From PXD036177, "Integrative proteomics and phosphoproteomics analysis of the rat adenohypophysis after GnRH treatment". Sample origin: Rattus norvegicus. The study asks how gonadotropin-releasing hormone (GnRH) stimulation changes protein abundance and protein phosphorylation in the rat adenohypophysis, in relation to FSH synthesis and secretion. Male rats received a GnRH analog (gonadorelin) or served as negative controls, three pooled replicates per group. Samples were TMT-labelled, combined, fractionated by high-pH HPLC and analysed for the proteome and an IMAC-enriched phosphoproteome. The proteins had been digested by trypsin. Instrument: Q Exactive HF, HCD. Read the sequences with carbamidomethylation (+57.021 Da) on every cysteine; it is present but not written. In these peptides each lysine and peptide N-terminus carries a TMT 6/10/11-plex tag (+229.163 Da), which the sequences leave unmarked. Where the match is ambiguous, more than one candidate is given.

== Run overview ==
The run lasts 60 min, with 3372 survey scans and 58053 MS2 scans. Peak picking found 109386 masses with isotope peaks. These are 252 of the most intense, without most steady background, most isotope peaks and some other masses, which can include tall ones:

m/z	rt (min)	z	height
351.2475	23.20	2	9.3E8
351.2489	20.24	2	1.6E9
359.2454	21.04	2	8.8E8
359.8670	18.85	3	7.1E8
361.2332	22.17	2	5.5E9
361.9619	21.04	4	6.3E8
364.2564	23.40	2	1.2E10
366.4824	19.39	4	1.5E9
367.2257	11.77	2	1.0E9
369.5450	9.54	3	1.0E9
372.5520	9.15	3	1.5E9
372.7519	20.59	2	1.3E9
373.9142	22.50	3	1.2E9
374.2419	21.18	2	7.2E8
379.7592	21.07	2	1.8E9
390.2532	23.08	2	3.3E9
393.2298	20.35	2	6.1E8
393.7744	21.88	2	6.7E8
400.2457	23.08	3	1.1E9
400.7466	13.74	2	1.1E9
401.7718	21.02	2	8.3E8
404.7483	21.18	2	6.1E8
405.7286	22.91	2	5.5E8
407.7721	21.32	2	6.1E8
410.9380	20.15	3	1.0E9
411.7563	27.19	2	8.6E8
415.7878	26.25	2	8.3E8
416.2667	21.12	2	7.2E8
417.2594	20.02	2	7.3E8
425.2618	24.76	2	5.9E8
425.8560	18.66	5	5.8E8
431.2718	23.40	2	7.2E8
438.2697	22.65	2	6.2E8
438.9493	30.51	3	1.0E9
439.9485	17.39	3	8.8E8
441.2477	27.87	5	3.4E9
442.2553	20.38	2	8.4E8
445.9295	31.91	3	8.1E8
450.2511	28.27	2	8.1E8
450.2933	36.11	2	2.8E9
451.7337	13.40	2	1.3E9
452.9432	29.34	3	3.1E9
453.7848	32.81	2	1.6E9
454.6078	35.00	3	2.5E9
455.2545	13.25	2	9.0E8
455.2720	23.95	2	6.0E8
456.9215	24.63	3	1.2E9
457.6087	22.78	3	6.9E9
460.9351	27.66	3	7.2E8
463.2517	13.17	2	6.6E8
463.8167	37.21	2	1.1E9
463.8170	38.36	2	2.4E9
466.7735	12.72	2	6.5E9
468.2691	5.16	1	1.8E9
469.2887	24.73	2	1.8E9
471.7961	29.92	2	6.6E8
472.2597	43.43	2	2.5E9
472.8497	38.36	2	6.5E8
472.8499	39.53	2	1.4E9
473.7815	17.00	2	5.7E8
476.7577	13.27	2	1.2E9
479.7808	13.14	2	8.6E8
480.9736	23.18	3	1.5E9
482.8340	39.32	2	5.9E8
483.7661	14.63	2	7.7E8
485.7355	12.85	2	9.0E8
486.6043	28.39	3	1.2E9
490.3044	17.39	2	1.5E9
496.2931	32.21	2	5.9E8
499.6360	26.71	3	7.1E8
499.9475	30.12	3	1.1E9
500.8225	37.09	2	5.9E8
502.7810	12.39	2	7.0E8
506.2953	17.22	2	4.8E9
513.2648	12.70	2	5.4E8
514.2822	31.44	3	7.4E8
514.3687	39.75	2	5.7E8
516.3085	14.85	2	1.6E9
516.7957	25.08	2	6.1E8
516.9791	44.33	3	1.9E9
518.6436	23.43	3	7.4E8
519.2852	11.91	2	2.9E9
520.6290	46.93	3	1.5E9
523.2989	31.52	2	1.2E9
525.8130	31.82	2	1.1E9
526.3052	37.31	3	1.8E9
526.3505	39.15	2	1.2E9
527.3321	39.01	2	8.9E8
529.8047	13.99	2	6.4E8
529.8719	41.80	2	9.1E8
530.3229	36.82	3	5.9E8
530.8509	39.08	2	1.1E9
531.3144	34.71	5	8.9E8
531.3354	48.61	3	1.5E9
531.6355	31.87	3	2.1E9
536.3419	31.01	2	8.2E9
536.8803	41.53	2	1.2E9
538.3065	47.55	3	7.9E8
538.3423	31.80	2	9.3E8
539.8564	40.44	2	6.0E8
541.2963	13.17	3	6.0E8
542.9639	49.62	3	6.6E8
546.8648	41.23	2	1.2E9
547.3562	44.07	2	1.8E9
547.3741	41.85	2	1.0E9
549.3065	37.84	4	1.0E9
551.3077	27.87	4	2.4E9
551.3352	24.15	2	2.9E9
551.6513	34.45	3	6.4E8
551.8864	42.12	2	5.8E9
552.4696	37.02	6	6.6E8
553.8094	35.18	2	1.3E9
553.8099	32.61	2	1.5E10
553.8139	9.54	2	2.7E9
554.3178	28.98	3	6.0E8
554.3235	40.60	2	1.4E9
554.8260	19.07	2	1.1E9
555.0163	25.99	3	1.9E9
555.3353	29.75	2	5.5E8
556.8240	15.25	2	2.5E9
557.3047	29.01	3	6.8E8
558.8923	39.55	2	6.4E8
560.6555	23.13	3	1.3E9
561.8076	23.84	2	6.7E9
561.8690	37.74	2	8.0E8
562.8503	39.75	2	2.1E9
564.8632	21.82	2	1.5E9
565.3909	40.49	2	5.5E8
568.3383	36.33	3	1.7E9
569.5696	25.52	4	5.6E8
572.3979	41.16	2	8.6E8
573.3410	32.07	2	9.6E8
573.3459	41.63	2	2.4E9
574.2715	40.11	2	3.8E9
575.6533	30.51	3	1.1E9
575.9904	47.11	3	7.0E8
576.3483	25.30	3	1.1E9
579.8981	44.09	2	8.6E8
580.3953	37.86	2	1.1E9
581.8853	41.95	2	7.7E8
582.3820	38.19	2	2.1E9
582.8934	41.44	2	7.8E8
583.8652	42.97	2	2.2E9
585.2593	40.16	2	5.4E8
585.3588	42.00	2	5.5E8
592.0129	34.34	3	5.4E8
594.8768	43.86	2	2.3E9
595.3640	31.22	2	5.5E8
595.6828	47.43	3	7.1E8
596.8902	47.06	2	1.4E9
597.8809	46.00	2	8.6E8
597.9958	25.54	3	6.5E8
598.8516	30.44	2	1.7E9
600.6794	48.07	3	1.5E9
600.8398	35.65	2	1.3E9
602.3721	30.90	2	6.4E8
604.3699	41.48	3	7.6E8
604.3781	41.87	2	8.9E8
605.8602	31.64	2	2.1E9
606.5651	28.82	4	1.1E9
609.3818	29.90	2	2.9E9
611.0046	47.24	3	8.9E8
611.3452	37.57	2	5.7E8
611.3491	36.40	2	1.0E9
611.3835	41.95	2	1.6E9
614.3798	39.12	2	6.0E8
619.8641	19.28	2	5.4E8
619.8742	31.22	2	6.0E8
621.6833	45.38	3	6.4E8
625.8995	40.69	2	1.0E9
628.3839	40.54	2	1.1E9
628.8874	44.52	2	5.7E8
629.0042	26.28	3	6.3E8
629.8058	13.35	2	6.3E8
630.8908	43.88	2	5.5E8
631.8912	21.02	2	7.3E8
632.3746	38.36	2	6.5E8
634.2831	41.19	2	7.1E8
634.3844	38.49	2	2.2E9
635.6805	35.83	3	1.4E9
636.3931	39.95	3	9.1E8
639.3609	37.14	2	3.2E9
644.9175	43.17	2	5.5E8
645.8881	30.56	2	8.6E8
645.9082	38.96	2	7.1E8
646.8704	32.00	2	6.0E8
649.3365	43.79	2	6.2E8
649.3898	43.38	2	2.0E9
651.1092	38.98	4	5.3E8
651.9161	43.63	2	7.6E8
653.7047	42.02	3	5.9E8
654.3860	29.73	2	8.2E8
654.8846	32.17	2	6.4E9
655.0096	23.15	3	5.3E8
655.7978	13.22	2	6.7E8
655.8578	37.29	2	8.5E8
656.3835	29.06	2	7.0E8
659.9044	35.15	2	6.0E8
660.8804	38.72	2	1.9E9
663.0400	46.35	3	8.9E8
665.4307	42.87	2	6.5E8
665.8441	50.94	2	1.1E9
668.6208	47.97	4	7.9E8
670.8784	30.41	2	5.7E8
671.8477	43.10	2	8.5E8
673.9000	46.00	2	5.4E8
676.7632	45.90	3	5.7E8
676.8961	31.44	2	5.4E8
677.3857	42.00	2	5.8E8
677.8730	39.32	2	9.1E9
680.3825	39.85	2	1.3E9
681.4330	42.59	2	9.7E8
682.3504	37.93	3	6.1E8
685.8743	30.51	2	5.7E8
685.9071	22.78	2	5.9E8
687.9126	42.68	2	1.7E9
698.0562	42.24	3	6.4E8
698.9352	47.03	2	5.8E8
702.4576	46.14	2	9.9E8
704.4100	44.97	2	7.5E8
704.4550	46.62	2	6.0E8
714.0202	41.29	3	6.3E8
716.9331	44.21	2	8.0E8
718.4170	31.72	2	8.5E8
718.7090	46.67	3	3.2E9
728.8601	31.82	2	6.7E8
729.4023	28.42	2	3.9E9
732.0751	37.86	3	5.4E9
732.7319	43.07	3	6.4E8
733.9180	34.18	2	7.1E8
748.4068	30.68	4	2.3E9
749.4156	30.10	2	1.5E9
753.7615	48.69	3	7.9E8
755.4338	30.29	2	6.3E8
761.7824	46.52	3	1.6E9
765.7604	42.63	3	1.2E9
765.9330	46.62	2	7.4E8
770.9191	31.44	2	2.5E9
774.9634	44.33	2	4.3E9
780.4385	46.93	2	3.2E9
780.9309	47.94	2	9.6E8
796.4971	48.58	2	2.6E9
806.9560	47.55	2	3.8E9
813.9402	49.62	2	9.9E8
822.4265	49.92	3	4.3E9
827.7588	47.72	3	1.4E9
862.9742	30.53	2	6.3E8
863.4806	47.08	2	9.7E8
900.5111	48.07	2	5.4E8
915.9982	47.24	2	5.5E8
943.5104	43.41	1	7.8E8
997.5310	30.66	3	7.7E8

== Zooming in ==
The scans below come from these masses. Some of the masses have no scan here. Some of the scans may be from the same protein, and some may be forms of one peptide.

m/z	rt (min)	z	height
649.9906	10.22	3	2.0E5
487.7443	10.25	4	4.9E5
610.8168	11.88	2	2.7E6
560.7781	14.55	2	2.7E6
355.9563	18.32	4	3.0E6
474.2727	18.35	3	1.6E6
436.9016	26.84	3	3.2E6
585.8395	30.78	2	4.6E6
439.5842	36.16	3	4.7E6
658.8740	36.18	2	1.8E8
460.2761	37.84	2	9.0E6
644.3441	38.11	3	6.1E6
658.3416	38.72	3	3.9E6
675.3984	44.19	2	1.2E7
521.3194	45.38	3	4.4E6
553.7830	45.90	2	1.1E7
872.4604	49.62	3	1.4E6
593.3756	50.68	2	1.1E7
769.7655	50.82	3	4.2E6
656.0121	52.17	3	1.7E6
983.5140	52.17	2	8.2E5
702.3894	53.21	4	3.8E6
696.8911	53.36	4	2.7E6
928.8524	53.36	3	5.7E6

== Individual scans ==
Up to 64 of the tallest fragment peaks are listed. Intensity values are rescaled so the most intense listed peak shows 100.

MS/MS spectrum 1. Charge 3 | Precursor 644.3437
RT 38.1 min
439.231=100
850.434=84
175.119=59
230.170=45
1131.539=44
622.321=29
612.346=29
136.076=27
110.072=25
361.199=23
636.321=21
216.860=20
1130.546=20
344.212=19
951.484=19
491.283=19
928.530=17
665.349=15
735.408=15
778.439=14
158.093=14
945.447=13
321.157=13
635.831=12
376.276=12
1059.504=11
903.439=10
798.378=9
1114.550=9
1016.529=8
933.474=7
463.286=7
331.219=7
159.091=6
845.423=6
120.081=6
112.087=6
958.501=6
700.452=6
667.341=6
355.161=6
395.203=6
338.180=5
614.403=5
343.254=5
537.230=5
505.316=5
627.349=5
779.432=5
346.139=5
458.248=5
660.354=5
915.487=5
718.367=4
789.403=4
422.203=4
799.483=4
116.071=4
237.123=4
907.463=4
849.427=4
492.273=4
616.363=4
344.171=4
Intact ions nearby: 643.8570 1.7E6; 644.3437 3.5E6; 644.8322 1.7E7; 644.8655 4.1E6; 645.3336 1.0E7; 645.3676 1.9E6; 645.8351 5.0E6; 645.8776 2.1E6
Identified fragments: y_1 +K at 376.28; y_2 +E at 505.32; y_3 +C at 665.35; y_4 +L at 778.44; y_5 +H at 915.49; y_5^2+ at 458.25; b_2 +DF at 492.27; b_4 +PE at 718.37; b_5 +A at 789.40; b_6 +N at 903.44; b_7 +L at 1016.53; imm H at 110.07; imm F at 120.08; tag ion at 230.17
Interpretation: DFPEANLHLCEK (strong)
From: Lipid droplet-associated hydrolase (Ldah, Q5HZX7)
Likely also present: NFMIDTYR (2+), giving y_1 at 175.12; y_2 at 338.18; y_3 at 439.23; b_2 at 491.28; b_3 at 622.32; y_5 at 667.34; b_4 at 735.41; y_6 at 798.38; b_5 at 850.43; y_7 at 945.45; b_6 at 951.48; b_7 at 1114.55

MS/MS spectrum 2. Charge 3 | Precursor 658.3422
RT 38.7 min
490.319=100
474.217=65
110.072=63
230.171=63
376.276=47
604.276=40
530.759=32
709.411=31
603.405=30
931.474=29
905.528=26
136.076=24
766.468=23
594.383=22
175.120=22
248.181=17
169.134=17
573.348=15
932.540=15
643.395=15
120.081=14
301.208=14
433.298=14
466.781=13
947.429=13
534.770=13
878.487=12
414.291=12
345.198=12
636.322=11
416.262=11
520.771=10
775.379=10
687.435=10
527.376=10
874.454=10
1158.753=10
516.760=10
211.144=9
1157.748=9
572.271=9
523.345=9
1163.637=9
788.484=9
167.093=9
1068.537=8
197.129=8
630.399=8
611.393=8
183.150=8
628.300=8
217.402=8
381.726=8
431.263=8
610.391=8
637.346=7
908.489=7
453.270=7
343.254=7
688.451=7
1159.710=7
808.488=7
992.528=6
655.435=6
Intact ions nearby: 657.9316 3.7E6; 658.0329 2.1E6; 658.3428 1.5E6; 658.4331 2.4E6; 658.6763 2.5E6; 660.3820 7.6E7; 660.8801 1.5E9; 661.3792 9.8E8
Identified fragments: y_1 +K at 376.28; y_2 +G at 433.30; y_3 +G at 490.32; y_4 +I at 603.41; y_5 +Y at 766.47; b_6 at 947.43; b_6^2+ at 474.22; b_7^2+ +L at 530.76; b_8^2+ +M[+15.9949] at 604.28; imm H at 110.07; imm F at 120.08; imm Y at 136.08; tag ion at 230.17
Interpretation: CHTGFDLM[+15.9949]YIGGK (very strong)
From: Nephronectin (Npnt, A0A0G2K8C1)

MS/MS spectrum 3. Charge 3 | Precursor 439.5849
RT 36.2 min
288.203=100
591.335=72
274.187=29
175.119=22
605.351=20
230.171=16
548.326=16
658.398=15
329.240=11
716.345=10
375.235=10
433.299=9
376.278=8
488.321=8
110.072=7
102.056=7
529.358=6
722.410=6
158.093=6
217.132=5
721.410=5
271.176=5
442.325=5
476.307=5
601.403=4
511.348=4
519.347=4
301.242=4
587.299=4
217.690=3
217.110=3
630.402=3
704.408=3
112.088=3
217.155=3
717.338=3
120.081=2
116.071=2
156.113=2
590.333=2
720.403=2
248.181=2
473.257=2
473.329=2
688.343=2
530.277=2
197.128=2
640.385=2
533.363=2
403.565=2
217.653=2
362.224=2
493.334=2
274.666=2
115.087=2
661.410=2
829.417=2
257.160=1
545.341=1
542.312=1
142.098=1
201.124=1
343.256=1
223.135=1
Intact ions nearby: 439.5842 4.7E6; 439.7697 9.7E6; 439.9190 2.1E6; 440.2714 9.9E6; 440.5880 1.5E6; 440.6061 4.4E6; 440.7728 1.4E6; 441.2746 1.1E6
Identified fragments: y_1 +R at 175.12; y_2 +L at 288.20; y_3 +S at 375.24; y_4 +L at 488.32; y_5 +L at 601.40; b_2 +DQ at 473.26; b_3 +G at 530.28; b_4 +G at 587.30; b_5 +E at 716.35; y_1-17 at 158.09; y_2-17 at 271.18; a_5 at 688.34; imm E at 102.06; imm R-17 at 112.09; tag ion at 230.17
Interpretation: DQGGELLSLR (very strong)
From: Histidine--tRNA ligase, cytoplasmic (Hars1, Q4QQV4)

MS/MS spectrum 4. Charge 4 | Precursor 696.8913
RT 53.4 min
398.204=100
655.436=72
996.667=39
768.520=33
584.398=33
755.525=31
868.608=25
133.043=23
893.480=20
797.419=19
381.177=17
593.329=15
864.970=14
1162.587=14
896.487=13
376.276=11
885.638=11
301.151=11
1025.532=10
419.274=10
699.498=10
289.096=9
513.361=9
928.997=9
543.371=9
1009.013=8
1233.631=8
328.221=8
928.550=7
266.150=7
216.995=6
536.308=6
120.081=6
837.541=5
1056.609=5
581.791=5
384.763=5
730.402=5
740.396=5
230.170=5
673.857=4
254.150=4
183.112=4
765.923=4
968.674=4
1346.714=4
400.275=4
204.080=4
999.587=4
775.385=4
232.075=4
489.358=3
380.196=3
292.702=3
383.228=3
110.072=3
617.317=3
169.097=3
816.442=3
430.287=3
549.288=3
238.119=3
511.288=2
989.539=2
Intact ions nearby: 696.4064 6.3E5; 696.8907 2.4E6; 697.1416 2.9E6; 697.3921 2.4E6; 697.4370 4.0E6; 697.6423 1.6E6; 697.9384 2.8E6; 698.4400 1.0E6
Identified fragments: y_1 +K at 376.28; y_2 +C at 536.31; y_3 +G at 593.33; y_4 +F at 740.40; y_5 +G at 797.42; y_6 +V at 896.49; y_7 +E at 1025.53; y_8 +H at 1162.59; y_9 +A at 1233.63; y_9^2+ at 617.32; y_10 +L at 1346.71; y_10^2+ at 673.86; y_11^2+ +L at 730.40; y_12^2+ +A at 765.92; y_13^2+ +T at 816.44; y_14^2+ +P at 864.97; y_15^2+ +G at 893.48; y_16^2+ +A at 929.00; y_17^2+ +C at 1009.01; b_2 +GL at 400.28; b_3 +I at 513.36; b_4 +A at 584.40; b_5 +A at 655.44; b_6 +I at 768.52; b_7 +C at 928.55; b_8 +A at 999.59; b_9 +G at 1056.61; int. CA-28 at 204.08; int. CA at 232.08; int. CAG at 289.10; int. PTAL at 383.23; imm H at 110.07; imm F at 120.08; imm C(cam) at 133.04; tag ion at 230.17
Interpretation: GLIAAICAGPTALLAHEVGFGCK (very strong)
From: Parkinson disease protein 7 homolog (Park7, O88767)

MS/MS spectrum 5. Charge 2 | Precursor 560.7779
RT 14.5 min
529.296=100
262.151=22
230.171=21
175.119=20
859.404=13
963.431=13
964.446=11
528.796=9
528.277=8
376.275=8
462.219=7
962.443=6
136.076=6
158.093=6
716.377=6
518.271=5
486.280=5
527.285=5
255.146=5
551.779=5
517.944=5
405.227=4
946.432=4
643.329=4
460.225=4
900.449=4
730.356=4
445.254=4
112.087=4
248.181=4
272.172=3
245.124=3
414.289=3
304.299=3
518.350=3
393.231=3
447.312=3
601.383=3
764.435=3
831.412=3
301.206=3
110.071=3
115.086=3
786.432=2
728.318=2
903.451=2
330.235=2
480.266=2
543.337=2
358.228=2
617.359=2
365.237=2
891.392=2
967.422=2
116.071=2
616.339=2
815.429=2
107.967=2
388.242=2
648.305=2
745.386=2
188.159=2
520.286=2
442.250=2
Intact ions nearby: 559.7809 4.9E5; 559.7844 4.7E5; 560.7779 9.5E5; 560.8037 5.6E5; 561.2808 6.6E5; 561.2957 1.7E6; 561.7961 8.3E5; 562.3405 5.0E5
Identified fragments: y_1 +R at 175.12; y_2 +S at 262.15; y_6 at 728.32; b_1 +Y at 393.23; b_2 +S at 480.27; b_3 +Y at 643.33; b_4 +S at 730.36; b_5 +E at 859.40; b_6 +S at 946.43; y_1-17 at 158.09; y_2-17 at 245.12; a_1 at 365.24; a_5 at 831.41; precursor-18^2+ at 551.78; imm R-17 at 112.09; imm Y at 136.08; tag ion at 230.17
Interpretation: YSYSESR (very strong)
From: Parkinson disease protein 7 homolog (Park7, O88767)

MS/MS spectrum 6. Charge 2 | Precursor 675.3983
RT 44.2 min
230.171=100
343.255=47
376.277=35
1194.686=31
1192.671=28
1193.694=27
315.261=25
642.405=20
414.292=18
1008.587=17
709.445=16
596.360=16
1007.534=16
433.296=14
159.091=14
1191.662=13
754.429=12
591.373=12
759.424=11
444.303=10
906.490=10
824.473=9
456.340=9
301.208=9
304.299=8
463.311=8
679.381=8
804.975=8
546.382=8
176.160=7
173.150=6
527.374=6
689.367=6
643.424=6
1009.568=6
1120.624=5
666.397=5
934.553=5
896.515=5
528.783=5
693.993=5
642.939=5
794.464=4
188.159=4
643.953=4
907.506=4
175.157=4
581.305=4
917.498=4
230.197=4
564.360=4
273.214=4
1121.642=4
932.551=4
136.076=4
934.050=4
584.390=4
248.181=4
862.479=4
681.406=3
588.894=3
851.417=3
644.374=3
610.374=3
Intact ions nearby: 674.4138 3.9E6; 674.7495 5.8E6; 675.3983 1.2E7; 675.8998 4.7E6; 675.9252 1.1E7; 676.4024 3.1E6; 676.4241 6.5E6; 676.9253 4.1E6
Identified fragments: y_1 +K at 376.28; y_2 +G at 433.30; y_3 +Y at 596.36; y_4 +Y at 759.42; y_5 +F at 906.49; y_6 +T at 1007.53; b_1 +L at 343.26; b_2 +T at 444.30; b_3 +F at 591.37; b_4 +Y at 754.43; b_5 +Y at 917.50; a_1 at 315.26; precursor-18^2+ at 666.40; imm Y at 136.08; tag ion at 230.17
Interpretation: LTFYYGK (very strong)
From: Lipid droplet-associated hydrolase (Ldah, Q5HZX7)
Likely also present: LALDYGIK (2+), giving b_2 at 414.29; b_3 at 527.37; y_3 at 546.38; b_4 at 642.41; y_4 at 709.45; y_5 at 824.47; y_7 at 1008.59

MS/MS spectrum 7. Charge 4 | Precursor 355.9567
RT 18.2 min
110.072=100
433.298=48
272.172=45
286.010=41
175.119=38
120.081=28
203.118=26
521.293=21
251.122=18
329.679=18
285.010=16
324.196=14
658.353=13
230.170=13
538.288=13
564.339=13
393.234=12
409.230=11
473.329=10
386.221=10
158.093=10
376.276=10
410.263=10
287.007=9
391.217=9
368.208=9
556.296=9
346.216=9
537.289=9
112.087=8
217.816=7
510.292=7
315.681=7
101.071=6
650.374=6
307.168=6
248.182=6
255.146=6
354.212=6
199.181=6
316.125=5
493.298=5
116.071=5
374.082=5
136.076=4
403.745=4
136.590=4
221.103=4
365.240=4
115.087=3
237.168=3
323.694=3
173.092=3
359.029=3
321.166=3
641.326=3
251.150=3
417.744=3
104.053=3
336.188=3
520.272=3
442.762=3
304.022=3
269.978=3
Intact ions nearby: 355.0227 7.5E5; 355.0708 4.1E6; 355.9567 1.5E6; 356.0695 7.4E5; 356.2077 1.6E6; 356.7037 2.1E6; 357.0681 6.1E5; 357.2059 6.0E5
Identified fragments: y_1 +R at 175.12; y_2 +P at 272.17; y_2^2+ at 136.59; y_3 +H at 409.23; y_4 +Q at 537.29; y_5 +L at 650.37; b_1 +Y at 393.23; b_2 +Q at 521.29; b_3 +H at 658.35; b_3^2+ at 329.68; b_4^2+ +L at 386.22; b_5^2+ +L at 442.76; y_1-17 at 158.09; y_2-17 at 255.15; y_3-18 at 391.22; b_3-17 at 641.33; b_3-17^2+ at 321.17; a_1 at 365.24; a_2 at 493.30; int. HL at 251.15; imm Q at 101.07; imm H at 110.07; imm R-17 at 112.09; imm Y at 136.08; tag ion at 230.17
Interpretation: YQHLLQHPR (very strong)
From: Phosphatidylinositol glycan anchor biosynthesis, class O (Pigo, A0ABK0LN10)

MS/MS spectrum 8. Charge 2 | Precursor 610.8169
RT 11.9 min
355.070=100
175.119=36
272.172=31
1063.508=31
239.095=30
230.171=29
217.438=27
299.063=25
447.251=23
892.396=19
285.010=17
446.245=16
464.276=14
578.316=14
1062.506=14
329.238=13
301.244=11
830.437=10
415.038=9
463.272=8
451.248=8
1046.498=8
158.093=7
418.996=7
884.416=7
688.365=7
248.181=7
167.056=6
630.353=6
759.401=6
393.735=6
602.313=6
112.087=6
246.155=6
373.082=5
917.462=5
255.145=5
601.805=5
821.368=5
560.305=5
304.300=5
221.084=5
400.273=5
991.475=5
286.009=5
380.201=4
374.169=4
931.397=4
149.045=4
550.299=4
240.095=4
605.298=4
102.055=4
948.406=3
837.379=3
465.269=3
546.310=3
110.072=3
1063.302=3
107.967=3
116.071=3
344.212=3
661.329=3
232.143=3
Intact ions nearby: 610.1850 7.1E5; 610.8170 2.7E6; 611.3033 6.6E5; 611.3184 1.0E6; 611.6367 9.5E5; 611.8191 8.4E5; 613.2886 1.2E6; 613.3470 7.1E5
Identified fragments: y_1 +R at 175.12; y_6 at 661.33; y_7 +C at 821.37; y_8 +A at 892.40; b_1 +V at 329.24; b_2 +A at 400.27; b_3 +C at 560.31; b_4 +Q at 688.37; b_5 +A at 759.40; b_6 +A at 830.44; b_7 +S at 917.46; b_8 +E at 1046.50; y_1-17 at 158.09; y_3-17 at 374.17; a_1 at 301.24; precursor-18^2+ at 601.81; precursor-17^2+ at 602.31; imm E at 102.06; imm R-17 at 112.09; tag ion at 230.17
Interpretation: VACQAASER (very strong)
From: Unconventional myosin-XIX (Myo19, D3Z8I9)

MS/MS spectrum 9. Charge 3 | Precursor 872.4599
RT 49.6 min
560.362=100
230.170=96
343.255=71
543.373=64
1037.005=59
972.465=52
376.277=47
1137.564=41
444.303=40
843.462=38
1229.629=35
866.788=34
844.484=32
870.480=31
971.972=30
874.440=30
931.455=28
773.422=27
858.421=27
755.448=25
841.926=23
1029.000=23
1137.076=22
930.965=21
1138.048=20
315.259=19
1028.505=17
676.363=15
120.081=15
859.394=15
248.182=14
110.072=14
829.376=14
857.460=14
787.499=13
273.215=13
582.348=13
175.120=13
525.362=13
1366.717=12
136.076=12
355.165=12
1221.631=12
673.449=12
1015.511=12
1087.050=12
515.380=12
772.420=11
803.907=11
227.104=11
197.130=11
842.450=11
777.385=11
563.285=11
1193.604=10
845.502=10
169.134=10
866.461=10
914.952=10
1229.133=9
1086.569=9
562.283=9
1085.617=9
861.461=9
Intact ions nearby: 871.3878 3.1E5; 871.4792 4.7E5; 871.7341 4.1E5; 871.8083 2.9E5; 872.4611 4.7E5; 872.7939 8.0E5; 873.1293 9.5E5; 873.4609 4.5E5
Identified fragments: none made
Interpretation: unassigned

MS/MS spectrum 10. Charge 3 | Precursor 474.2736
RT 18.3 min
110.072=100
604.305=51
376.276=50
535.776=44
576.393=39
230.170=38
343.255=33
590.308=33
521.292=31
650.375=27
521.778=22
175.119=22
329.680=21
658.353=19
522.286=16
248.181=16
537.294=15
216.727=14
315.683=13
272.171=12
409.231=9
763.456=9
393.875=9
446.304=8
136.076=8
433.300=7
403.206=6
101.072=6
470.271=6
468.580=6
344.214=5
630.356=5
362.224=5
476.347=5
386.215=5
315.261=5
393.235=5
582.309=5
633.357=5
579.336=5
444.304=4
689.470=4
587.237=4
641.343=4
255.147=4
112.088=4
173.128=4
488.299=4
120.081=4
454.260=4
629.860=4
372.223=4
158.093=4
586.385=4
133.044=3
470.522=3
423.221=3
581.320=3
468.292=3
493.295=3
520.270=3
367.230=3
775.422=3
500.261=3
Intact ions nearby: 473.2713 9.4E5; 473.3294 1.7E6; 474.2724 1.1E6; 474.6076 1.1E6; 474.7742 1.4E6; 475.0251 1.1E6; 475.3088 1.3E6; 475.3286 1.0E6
Same neutral mass as scan 7, at another charge and at about the same time. Recurring here: scan 7's b_2, b_3, b_3^2+, y_1, y_2, y_3, y_4 and y_5.
Identified fragments: y_1 +R at 175.12; y_2 +P at 272.17; y_3 +H at 409.23; y_4 +Q at 537.29; y_5 +L at 650.38; y_6 +L at 763.46; b_1 +Y at 393.24; b_2 +Q at 521.29; b_3 +H at 658.35; b_3^2+ at 329.68; y_1-17 at 158.09; y_2-17 at 255.15; a_2 at 493.30; a_3 at 630.36; imm Q at 101.07; imm H at 110.07; imm R-17 at 112.09; imm Y at 136.08; tag ion at 230.17
Interpretation: YQHLLQHPR (very strong)
From: Phosphatidylinositol glycan anchor biosynthesis, class O (Pigo, A0ABK0LN10)

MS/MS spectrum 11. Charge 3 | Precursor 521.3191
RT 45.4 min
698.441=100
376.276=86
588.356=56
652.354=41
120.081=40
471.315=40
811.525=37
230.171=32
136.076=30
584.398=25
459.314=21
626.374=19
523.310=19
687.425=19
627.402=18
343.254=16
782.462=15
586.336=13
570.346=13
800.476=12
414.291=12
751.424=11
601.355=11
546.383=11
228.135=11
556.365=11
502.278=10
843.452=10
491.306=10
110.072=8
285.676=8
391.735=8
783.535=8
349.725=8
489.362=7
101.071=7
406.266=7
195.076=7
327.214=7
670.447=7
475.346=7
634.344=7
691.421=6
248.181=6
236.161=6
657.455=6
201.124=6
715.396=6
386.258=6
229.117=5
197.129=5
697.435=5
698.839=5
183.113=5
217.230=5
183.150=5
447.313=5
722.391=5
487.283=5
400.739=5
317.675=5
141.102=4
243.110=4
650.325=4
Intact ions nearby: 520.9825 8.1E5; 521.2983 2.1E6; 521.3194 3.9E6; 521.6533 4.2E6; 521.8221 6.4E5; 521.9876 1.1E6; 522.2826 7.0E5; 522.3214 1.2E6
Identified fragments: y_1 +K at 376.28; y_2 +M[+15.9949] at 523.31; y_3 +E at 652.35; y_4 +V at 751.42; b_1 +L at 343.25; b_2 +Q at 471.32; b_3 +L at 584.40; b_4 +N at 698.44; b_5 +I at 811.53; y_2-64 at 459.31; y_3-64 at 588.36; y_3-18 at 634.34; y_3-18^2+ at 317.68; y_4-64 at 687.43; a_4 at 670.45; a_5 at 783.54; int. VE-28 at 201.12; int. LN at 228.14; int. VE at 229.12; imm Q at 101.07; tag ion at 230.17
Interpretation: LQLNIVEM[+15.9949]K (very strong)
From: N(G),N(G)-dimethylarginine dimethylaminohydrolase 1 (Ddah1, O08557)

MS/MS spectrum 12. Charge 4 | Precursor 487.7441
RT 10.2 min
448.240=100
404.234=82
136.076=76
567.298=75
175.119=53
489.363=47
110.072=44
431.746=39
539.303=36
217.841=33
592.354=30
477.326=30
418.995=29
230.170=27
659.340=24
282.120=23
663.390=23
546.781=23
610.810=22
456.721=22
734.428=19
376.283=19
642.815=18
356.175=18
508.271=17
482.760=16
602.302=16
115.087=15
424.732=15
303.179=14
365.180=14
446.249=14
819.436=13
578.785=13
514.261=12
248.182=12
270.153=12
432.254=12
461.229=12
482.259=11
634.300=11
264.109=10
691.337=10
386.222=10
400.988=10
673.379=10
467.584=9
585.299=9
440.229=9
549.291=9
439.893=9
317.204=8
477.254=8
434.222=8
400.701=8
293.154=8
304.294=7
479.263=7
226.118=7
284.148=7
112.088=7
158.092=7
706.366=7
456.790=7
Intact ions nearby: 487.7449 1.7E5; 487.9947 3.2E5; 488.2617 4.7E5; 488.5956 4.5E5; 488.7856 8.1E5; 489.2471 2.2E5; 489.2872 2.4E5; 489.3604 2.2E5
Identified fragments: y_1 +R at 175.12; y_8^2+ at 514.26; y_9^2+ +E at 578.79; y_10^2+ +Q at 642.82; y_11^2+ +P at 691.34; y_11^3+ at 461.23; b_1 +S at 317.20; b_2 +S at 404.23; b_3 +Y at 567.30; y_1-17 at 158.09; y_6-64 at 706.37; y_8-64^2+ at 482.26; y_9-64^2+ at 546.78; y_10-64^2+ at 610.81; y_10-17^2+ at 634.30; y_11-64^2+ at 659.34; b_2-18 at 386.22; b_3-18 at 549.29; a_3 at 539.30; imm H at 110.07; imm R-17 at 112.09; imm Y at 136.08; tag ion at 230.17
Interpretation: SSYPQETRPVHM[+15.9949]DR (very strong)
From: Nucleoporin 37 (Nup37, A0A8I6GDJ4)

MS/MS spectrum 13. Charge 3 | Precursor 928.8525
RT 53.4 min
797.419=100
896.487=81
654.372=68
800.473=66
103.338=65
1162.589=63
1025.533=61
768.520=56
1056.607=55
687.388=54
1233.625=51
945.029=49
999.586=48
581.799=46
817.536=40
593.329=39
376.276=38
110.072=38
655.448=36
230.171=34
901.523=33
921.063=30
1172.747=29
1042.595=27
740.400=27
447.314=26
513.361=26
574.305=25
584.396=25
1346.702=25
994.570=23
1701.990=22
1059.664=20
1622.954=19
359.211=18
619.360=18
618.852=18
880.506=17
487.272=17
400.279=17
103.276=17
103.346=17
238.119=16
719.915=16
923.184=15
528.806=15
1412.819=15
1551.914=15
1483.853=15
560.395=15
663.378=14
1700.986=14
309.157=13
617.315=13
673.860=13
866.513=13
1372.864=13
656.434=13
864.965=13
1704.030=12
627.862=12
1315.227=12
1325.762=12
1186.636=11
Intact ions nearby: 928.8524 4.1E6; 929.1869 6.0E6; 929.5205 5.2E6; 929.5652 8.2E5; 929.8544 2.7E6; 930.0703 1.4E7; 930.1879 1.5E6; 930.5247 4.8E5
Same neutral mass as scan 4, at another charge and at about the same time. Recurring here: scan 4's y_6, y_7, y_8, y_9, y_9^2+, y_10, y_10^2+ and y_14^2+.
Identified fragments: y_1 +K at 376.28; y_3 +GC at 593.33; y_4 +F at 740.40; y_5 +G at 797.42; y_6 +V at 896.49; y_7 +E at 1025.53; y_8 +H at 1162.59; y_8^2+ at 581.80; y_9 +A at 1233.63; y_9^2+ at 617.32; y_10 +L at 1346.70; y_10^2+ at 673.86; y_14^2+ at 864.97; b_2 +GL at 400.28; b_3 +I at 513.36; b_4 +A at 584.40; b_6 +AI at 768.52; b_8 +CA at 999.59; b_9 +G at 1056.61; b_14 at 1551.91; b_15 +A at 1622.95; b_16^2+ +H at 880.51; b_17^2+ +E at 945.03; b_18^2+ +V at 994.57; imm H at 110.07; tag ion at 230.17
Interpretation: GLIAAICAGPTALLAHEVGFGCK (very strong)
From: Parkinson disease protein 7 homolog (Park7, O88767)

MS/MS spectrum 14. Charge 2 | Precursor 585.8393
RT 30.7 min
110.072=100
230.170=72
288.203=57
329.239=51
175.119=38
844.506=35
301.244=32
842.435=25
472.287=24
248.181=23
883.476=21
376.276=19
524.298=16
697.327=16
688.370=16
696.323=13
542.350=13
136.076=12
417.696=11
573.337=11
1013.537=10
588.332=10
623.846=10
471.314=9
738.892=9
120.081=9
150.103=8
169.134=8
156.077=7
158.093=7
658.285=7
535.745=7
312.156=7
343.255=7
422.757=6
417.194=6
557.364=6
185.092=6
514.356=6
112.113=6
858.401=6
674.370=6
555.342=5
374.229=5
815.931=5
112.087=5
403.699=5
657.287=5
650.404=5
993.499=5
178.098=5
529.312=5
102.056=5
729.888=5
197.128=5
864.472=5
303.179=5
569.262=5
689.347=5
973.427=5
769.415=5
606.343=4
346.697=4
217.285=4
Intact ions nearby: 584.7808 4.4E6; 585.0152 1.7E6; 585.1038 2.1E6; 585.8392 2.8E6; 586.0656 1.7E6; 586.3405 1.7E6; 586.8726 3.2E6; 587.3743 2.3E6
Identified fragments: y_1 +R at 175.12; y_2 +L at 288.20; y_7 at 842.44; b_1 +V at 329.24; b_6 at 883.48; y_1-17 at 158.09; a_1 at 301.24; imm E at 102.06; imm R-17 at 112.09; tag ion at 230.17
Interpretation: VPEVNDLR (strong)
From: Carbohydrate sulfotransferase 1 (Chst1, Q5RJQ0)

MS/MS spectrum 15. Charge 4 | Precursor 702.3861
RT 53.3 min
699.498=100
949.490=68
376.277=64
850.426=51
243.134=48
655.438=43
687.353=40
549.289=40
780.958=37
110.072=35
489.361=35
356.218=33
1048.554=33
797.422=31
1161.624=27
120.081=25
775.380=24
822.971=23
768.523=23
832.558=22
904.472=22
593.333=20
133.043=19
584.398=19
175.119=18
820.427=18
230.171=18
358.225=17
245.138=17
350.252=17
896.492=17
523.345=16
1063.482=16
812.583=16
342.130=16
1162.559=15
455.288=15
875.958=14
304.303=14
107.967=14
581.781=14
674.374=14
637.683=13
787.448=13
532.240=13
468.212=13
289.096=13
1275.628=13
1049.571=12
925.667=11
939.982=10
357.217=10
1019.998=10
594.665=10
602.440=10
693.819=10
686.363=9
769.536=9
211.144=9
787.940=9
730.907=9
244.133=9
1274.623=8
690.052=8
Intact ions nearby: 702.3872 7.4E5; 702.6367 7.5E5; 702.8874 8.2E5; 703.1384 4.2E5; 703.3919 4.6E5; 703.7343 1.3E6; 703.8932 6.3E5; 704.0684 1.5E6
Identified fragments: y_1 +K at 376.28; y_3 +GC at 593.33; y_5 +GF at 797.42; y_6 +V at 896.49; y_14^2+ at 875.96; y_15^2+ +G at 904.47; y_16^2+ +A at 939.98; y_17^2+ +C at 1020.00; b_4 at 584.40; b_5 +A at 655.44; b_6 +I at 768.52; int. CAG at 289.10; imm H at 110.07; imm F at 120.08; imm C(cam) at 133.04; tag ion at 230.17
Interpretation: GLIAAICAGPTALLAHEVGFGCK with a sodium ion in place of a proton (+21.982 Da); the site is not settled (weak)
From: Parkinson disease protein 7 homolog (Park7, O88767), if the peptide is right

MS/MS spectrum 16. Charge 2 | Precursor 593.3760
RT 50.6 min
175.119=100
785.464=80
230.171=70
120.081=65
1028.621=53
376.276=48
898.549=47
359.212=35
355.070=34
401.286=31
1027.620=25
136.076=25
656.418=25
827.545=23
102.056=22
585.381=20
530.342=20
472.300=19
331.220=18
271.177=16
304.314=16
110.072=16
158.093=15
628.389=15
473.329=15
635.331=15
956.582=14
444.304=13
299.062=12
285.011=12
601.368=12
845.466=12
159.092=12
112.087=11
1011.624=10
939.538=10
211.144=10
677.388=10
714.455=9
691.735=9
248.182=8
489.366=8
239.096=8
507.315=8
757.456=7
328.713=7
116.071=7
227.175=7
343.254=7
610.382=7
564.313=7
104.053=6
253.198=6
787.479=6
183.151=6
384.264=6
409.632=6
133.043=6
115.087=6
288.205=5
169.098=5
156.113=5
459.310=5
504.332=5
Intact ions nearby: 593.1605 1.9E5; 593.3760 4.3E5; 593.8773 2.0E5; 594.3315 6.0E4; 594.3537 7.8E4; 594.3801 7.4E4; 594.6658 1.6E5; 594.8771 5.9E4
Identified fragments: y_1 +R at 175.12; y_2 +L at 288.21; y_3 +L at 401.29; y_5 +AE at 601.37; y_6 +L at 714.46; y_7 +L at 827.55; b_1 +E at 359.21; b_2 +L at 472.30; b_3 +L at 585.38; b_4 +A at 656.42; b_5 +E at 785.46; b_6 +L at 898.55; b_7 +L at 1011.62; y_1-17 at 158.09; y_2-17 at 271.18; y_3-17 at 384.26; a_1 at 331.22; a_2 at 444.30; int. LL at 227.18; imm E at 102.06; imm R-17 at 112.09; tag ion at 230.17
Interpretation: ELLAELLR (very strong)
From: FAST kinase domain-containing protein 4 (Tbrg4, Q5M9G9)

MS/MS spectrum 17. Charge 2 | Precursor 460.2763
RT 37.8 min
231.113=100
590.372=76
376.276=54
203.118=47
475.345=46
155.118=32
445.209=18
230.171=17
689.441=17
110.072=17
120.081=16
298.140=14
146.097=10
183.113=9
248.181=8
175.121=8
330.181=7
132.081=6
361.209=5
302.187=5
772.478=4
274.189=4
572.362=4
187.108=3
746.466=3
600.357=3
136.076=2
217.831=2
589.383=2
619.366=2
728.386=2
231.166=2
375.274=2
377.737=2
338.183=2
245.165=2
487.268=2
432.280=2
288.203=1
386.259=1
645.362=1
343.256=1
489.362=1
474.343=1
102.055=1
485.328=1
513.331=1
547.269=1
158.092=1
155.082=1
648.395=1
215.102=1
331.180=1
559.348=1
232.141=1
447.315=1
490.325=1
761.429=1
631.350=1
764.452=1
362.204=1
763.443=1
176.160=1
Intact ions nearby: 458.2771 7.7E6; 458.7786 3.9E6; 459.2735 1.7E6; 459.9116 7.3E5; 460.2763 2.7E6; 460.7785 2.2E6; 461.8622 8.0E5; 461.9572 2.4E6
Identified fragments: none made
Interpretation: none found

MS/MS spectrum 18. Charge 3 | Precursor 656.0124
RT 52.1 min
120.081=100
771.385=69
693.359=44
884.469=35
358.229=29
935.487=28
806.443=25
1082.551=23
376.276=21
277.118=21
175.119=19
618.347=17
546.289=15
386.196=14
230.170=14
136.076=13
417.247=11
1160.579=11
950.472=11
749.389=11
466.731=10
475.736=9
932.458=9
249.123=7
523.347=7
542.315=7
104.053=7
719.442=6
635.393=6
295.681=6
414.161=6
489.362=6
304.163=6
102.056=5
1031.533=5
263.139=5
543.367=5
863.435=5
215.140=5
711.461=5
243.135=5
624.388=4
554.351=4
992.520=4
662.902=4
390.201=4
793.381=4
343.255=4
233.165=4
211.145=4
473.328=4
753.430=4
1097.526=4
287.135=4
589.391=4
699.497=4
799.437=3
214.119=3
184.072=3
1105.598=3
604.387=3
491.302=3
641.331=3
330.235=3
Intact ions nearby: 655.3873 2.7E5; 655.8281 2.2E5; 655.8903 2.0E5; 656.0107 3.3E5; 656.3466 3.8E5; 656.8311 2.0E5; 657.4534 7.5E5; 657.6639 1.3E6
Identified fragments: y_1 +R at 175.12; y_2 +E at 304.16; y_3 +I at 417.25; y_4 +E at 546.29; y_5 +F at 693.36; y_6 +I at 806.44; y_7 +E at 935.49; y_8 +F at 1082.55; b_1 +Q at 358.23; b_3 +PS at 542.32; b_5 +ND at 771.39; b_6 +L at 884.47; b_7 +F at 1031.53; b_8 +E at 1160.58; y_2-17 at 287.14; a_1 at 330.24; int. EI-28 at 215.14; int. EI at 243.14; int. FE-28 at 249.12; int. FE at 277.12; int. LFE at 390.20; int. PSND at 414.16; imm E at 102.06; imm F at 120.08; tag ion at 230.17
Interpretation: QPSNDLFEIFEIER (very strong)
From: Nephronectin (Npnt, A0A0G2K8C1)

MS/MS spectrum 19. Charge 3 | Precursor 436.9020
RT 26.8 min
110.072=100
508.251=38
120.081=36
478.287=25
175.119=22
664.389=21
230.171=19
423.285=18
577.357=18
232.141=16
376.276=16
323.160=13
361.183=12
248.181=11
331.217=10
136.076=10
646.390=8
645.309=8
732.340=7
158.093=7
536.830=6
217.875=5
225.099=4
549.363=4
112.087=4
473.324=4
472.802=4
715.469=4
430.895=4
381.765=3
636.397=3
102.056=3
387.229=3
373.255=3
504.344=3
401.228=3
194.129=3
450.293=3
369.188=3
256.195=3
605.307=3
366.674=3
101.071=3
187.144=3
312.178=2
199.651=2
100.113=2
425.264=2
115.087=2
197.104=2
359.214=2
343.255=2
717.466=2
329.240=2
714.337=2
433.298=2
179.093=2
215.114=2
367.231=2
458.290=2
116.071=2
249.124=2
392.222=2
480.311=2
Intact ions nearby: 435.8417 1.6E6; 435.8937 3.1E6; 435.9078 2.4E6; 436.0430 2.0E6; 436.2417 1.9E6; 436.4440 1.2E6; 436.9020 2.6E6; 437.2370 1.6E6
Identified fragments: y_1 +R at 175.12; y_2 +G at 232.14; y_3 +E at 361.18; y_4 +F at 508.25; y_5 +H at 645.31; y_5^2+ at 323.16; y_6 +S at 732.34; y_6^2+ at 366.67; b_1 +T at 331.22; b_2 +F at 478.29; b_3 +V at 577.36; b_4 +S at 664.39; b_5^2+ +H at 401.23; y_1-17 at 158.09; y_2-17 at 215.11; y_6-18 at 714.34; b_5-18^2+ at 392.22; a_2 at 450.29; a_3 at 549.36; precursor-18^3+ at 430.90; int. SH-28 at 197.10; int. SH at 225.10; imm E at 102.06; imm H at 110.07; imm R-17 at 112.09; imm F at 120.08; tag ion at 230.17
Interpretation: TFVSHFEGR (very strong)
From: N-acetylglucosamine-1-phosphodiester alpha-N-acetylglucosaminidase (Nagpa, A0ABK0LSP1)

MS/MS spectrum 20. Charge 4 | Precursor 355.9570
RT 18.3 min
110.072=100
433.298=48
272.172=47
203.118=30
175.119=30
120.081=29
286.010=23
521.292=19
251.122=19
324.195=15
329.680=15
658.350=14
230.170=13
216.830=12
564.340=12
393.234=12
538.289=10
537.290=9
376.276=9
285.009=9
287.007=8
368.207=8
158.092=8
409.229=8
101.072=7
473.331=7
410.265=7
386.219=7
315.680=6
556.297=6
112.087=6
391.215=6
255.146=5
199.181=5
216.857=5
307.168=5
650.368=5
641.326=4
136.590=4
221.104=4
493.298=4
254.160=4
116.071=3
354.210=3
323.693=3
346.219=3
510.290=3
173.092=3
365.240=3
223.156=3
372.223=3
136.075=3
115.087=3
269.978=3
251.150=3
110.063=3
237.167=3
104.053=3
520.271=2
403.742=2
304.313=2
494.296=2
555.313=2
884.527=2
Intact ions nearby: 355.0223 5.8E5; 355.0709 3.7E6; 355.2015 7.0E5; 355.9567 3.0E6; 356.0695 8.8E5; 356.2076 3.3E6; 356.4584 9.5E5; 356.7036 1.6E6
The same neutral mass as scan 10, at another charge and at about the same time. Recurring here: scan 10's b_2, b_3, b_3^2+, y_1, y_2, y_3, y_4 and y_5.
Identified fragments: y_1 +R at 175.12; y_2 +P at 272.17; y_2^2+ at 136.59; y_3 +H at 409.23; y_4 +Q at 537.29; y_5 +L at 650.37; b_1 +Y at 393.23; b_2 +Q at 521.29; b_3 +H at 658.35; b_3^2+ at 329.68; b_4^2+ +L at 386.22; b_5 +L at 884.53; y_1-17 at 158.09; y_2-18 at 254.16; y_2-17 at 255.15; b_3-17 at 641.33; a_1 at 365.24; a_2 at 493.30; int. HL-28 at 223.16; int. HL at 251.15; imm Q at 101.07; imm H at 110.07; imm R-17 at 112.09; imm Y at 136.08; tag ion at 230.17
Interpretation: YQHLLQHPR (very strong)
From: Phosphatidylinositol glycan anchor biosynthesis, class O (Pigo, A0ABK0LN10)

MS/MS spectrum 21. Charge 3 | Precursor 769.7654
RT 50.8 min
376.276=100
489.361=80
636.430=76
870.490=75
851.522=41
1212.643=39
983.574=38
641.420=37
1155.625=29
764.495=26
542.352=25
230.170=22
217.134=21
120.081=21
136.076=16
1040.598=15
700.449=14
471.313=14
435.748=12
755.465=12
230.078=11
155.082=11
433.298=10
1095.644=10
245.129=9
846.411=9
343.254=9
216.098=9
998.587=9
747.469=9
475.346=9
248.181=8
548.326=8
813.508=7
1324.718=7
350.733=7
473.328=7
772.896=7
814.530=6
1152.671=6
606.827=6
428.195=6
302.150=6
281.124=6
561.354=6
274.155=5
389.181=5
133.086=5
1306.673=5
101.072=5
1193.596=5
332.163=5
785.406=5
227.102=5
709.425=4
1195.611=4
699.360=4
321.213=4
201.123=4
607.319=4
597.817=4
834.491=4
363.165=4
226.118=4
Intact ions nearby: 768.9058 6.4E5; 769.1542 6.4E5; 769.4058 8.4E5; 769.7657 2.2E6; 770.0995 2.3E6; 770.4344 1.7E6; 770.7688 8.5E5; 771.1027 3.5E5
Identified fragments: y_1 +K at 376.28; y_2 +I at 489.36; y_3 +F at 636.43; y_4 +Q at 764.50; y_5 +S at 851.52; y_6 +F at 998.59; y_7 +P at 1095.64; y_7^2+ at 548.33; y_8 +G at 1152.67; y_10 +GD at 1324.72; b_1 +I at 343.25; b_2 +Q at 471.31; b_3 +A at 542.35; b_4 +V at 641.42; b_5 +N at 755.47; b_6 +D at 870.49; b_7 +I at 983.57; b_8 +G at 1040.60; b_9 +D at 1155.63; b_10 +G at 1212.64; y_4-17 at 747.47; y_5-17 at 834.49; b_10-17 at 1195.61; int. GP at 155.08; int. SQ at 216.10; int. PF-28 at 217.13; int. ND at 230.08; int. PF at 245.13; int. GPF at 302.15; int. PFS at 332.16; int. FSQ at 363.17; int. GPFS at 389.18; imm Q at 101.07; imm F at 120.08; tag ion at 230.17
Interpretation: IQAVNDIGDGPFSQFIK (very strong)
From: Fibronectin type III domain containing 3B (Fndc3b, A0ABK0LL52)

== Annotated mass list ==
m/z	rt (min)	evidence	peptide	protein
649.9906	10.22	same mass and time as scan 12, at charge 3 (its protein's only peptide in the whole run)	SSYPQETRPVHM[+15.9949]DR	Nup37 (rests on one peptide)
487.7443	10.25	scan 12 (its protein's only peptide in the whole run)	SSYPQETRPVHM[+15.9949]DR	Nup37 (rests on one peptide)
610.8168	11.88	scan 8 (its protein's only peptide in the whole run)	VACQAASER	Myo19 (rests on one peptide)
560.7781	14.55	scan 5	YSYSESR	Park7
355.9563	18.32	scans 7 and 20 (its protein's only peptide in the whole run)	YQHLLQHPR	Pigo (rests on one peptide)
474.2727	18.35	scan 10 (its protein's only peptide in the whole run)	YQHLLQHPR	Pigo (rests on one peptide)
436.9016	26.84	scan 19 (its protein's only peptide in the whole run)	TFVSHFEGR	Nagpa (rests on one peptide)
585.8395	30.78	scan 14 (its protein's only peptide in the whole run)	VPEVNDLR	Chst1 (rests on one peptide)
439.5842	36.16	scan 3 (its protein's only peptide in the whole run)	DQGGELLSLR	Hars1 (rests on one peptide)
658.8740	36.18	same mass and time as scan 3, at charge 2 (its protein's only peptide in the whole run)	DQGGELLSLR	Hars1 (rests on one peptide)
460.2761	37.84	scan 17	unknown	-
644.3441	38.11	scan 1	DFPEANLHLCEK	Ldah
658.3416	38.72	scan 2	CHTGFDLM[+15.9949]YIGGK	Npnt
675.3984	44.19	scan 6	LTFYYGK	Ldah
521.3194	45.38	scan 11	LQLNIVEM[+15.9949]K	Ddah1
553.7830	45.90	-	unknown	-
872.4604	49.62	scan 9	unknown	-
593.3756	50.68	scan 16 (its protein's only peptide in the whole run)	ELLAELLR	Tbrg4 (rests on one peptide)
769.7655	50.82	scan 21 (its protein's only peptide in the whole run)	IQAVNDIGDGPFSQFIK	Fndc3b (rests on one peptide)
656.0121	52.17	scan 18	QPSNDLFEIFEIER	Npnt
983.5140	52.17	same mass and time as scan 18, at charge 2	QPSNDLFEIFEIER	Npnt
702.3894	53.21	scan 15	GLIAAICAGPTALLAHEVGFGCK + a sodium ion in place of a proton (+21.982 Da) (site open) (only a guess)	Park7, if the peptide is right
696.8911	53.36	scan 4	GLIAAICAGPTALLAHEVGFGCK	Park7
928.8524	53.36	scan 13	GLIAAICAGPTALLAHEVGFGCK	Park7

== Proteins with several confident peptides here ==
- Scans 1 and 6: 2 peptides of Lipid droplet-associated hydrolase (Ldah, Q5HZX7). These scans cover residues 263-269 and 285-296 of its 325 residues.
- Scans 2 and 18: 2 peptides of Nephronectin (Npnt, A0A0G2K8C1). These scans cover residues 245-257 and 437-450 of its 608 residues.
- Scans 4, 5 and 13: 2 peptides of Parkinson disease protein 7 homolog (Park7, O88767). These scans cover residues 100-122 and 139-145 of its 189 residues. Scan 15 may belong here too.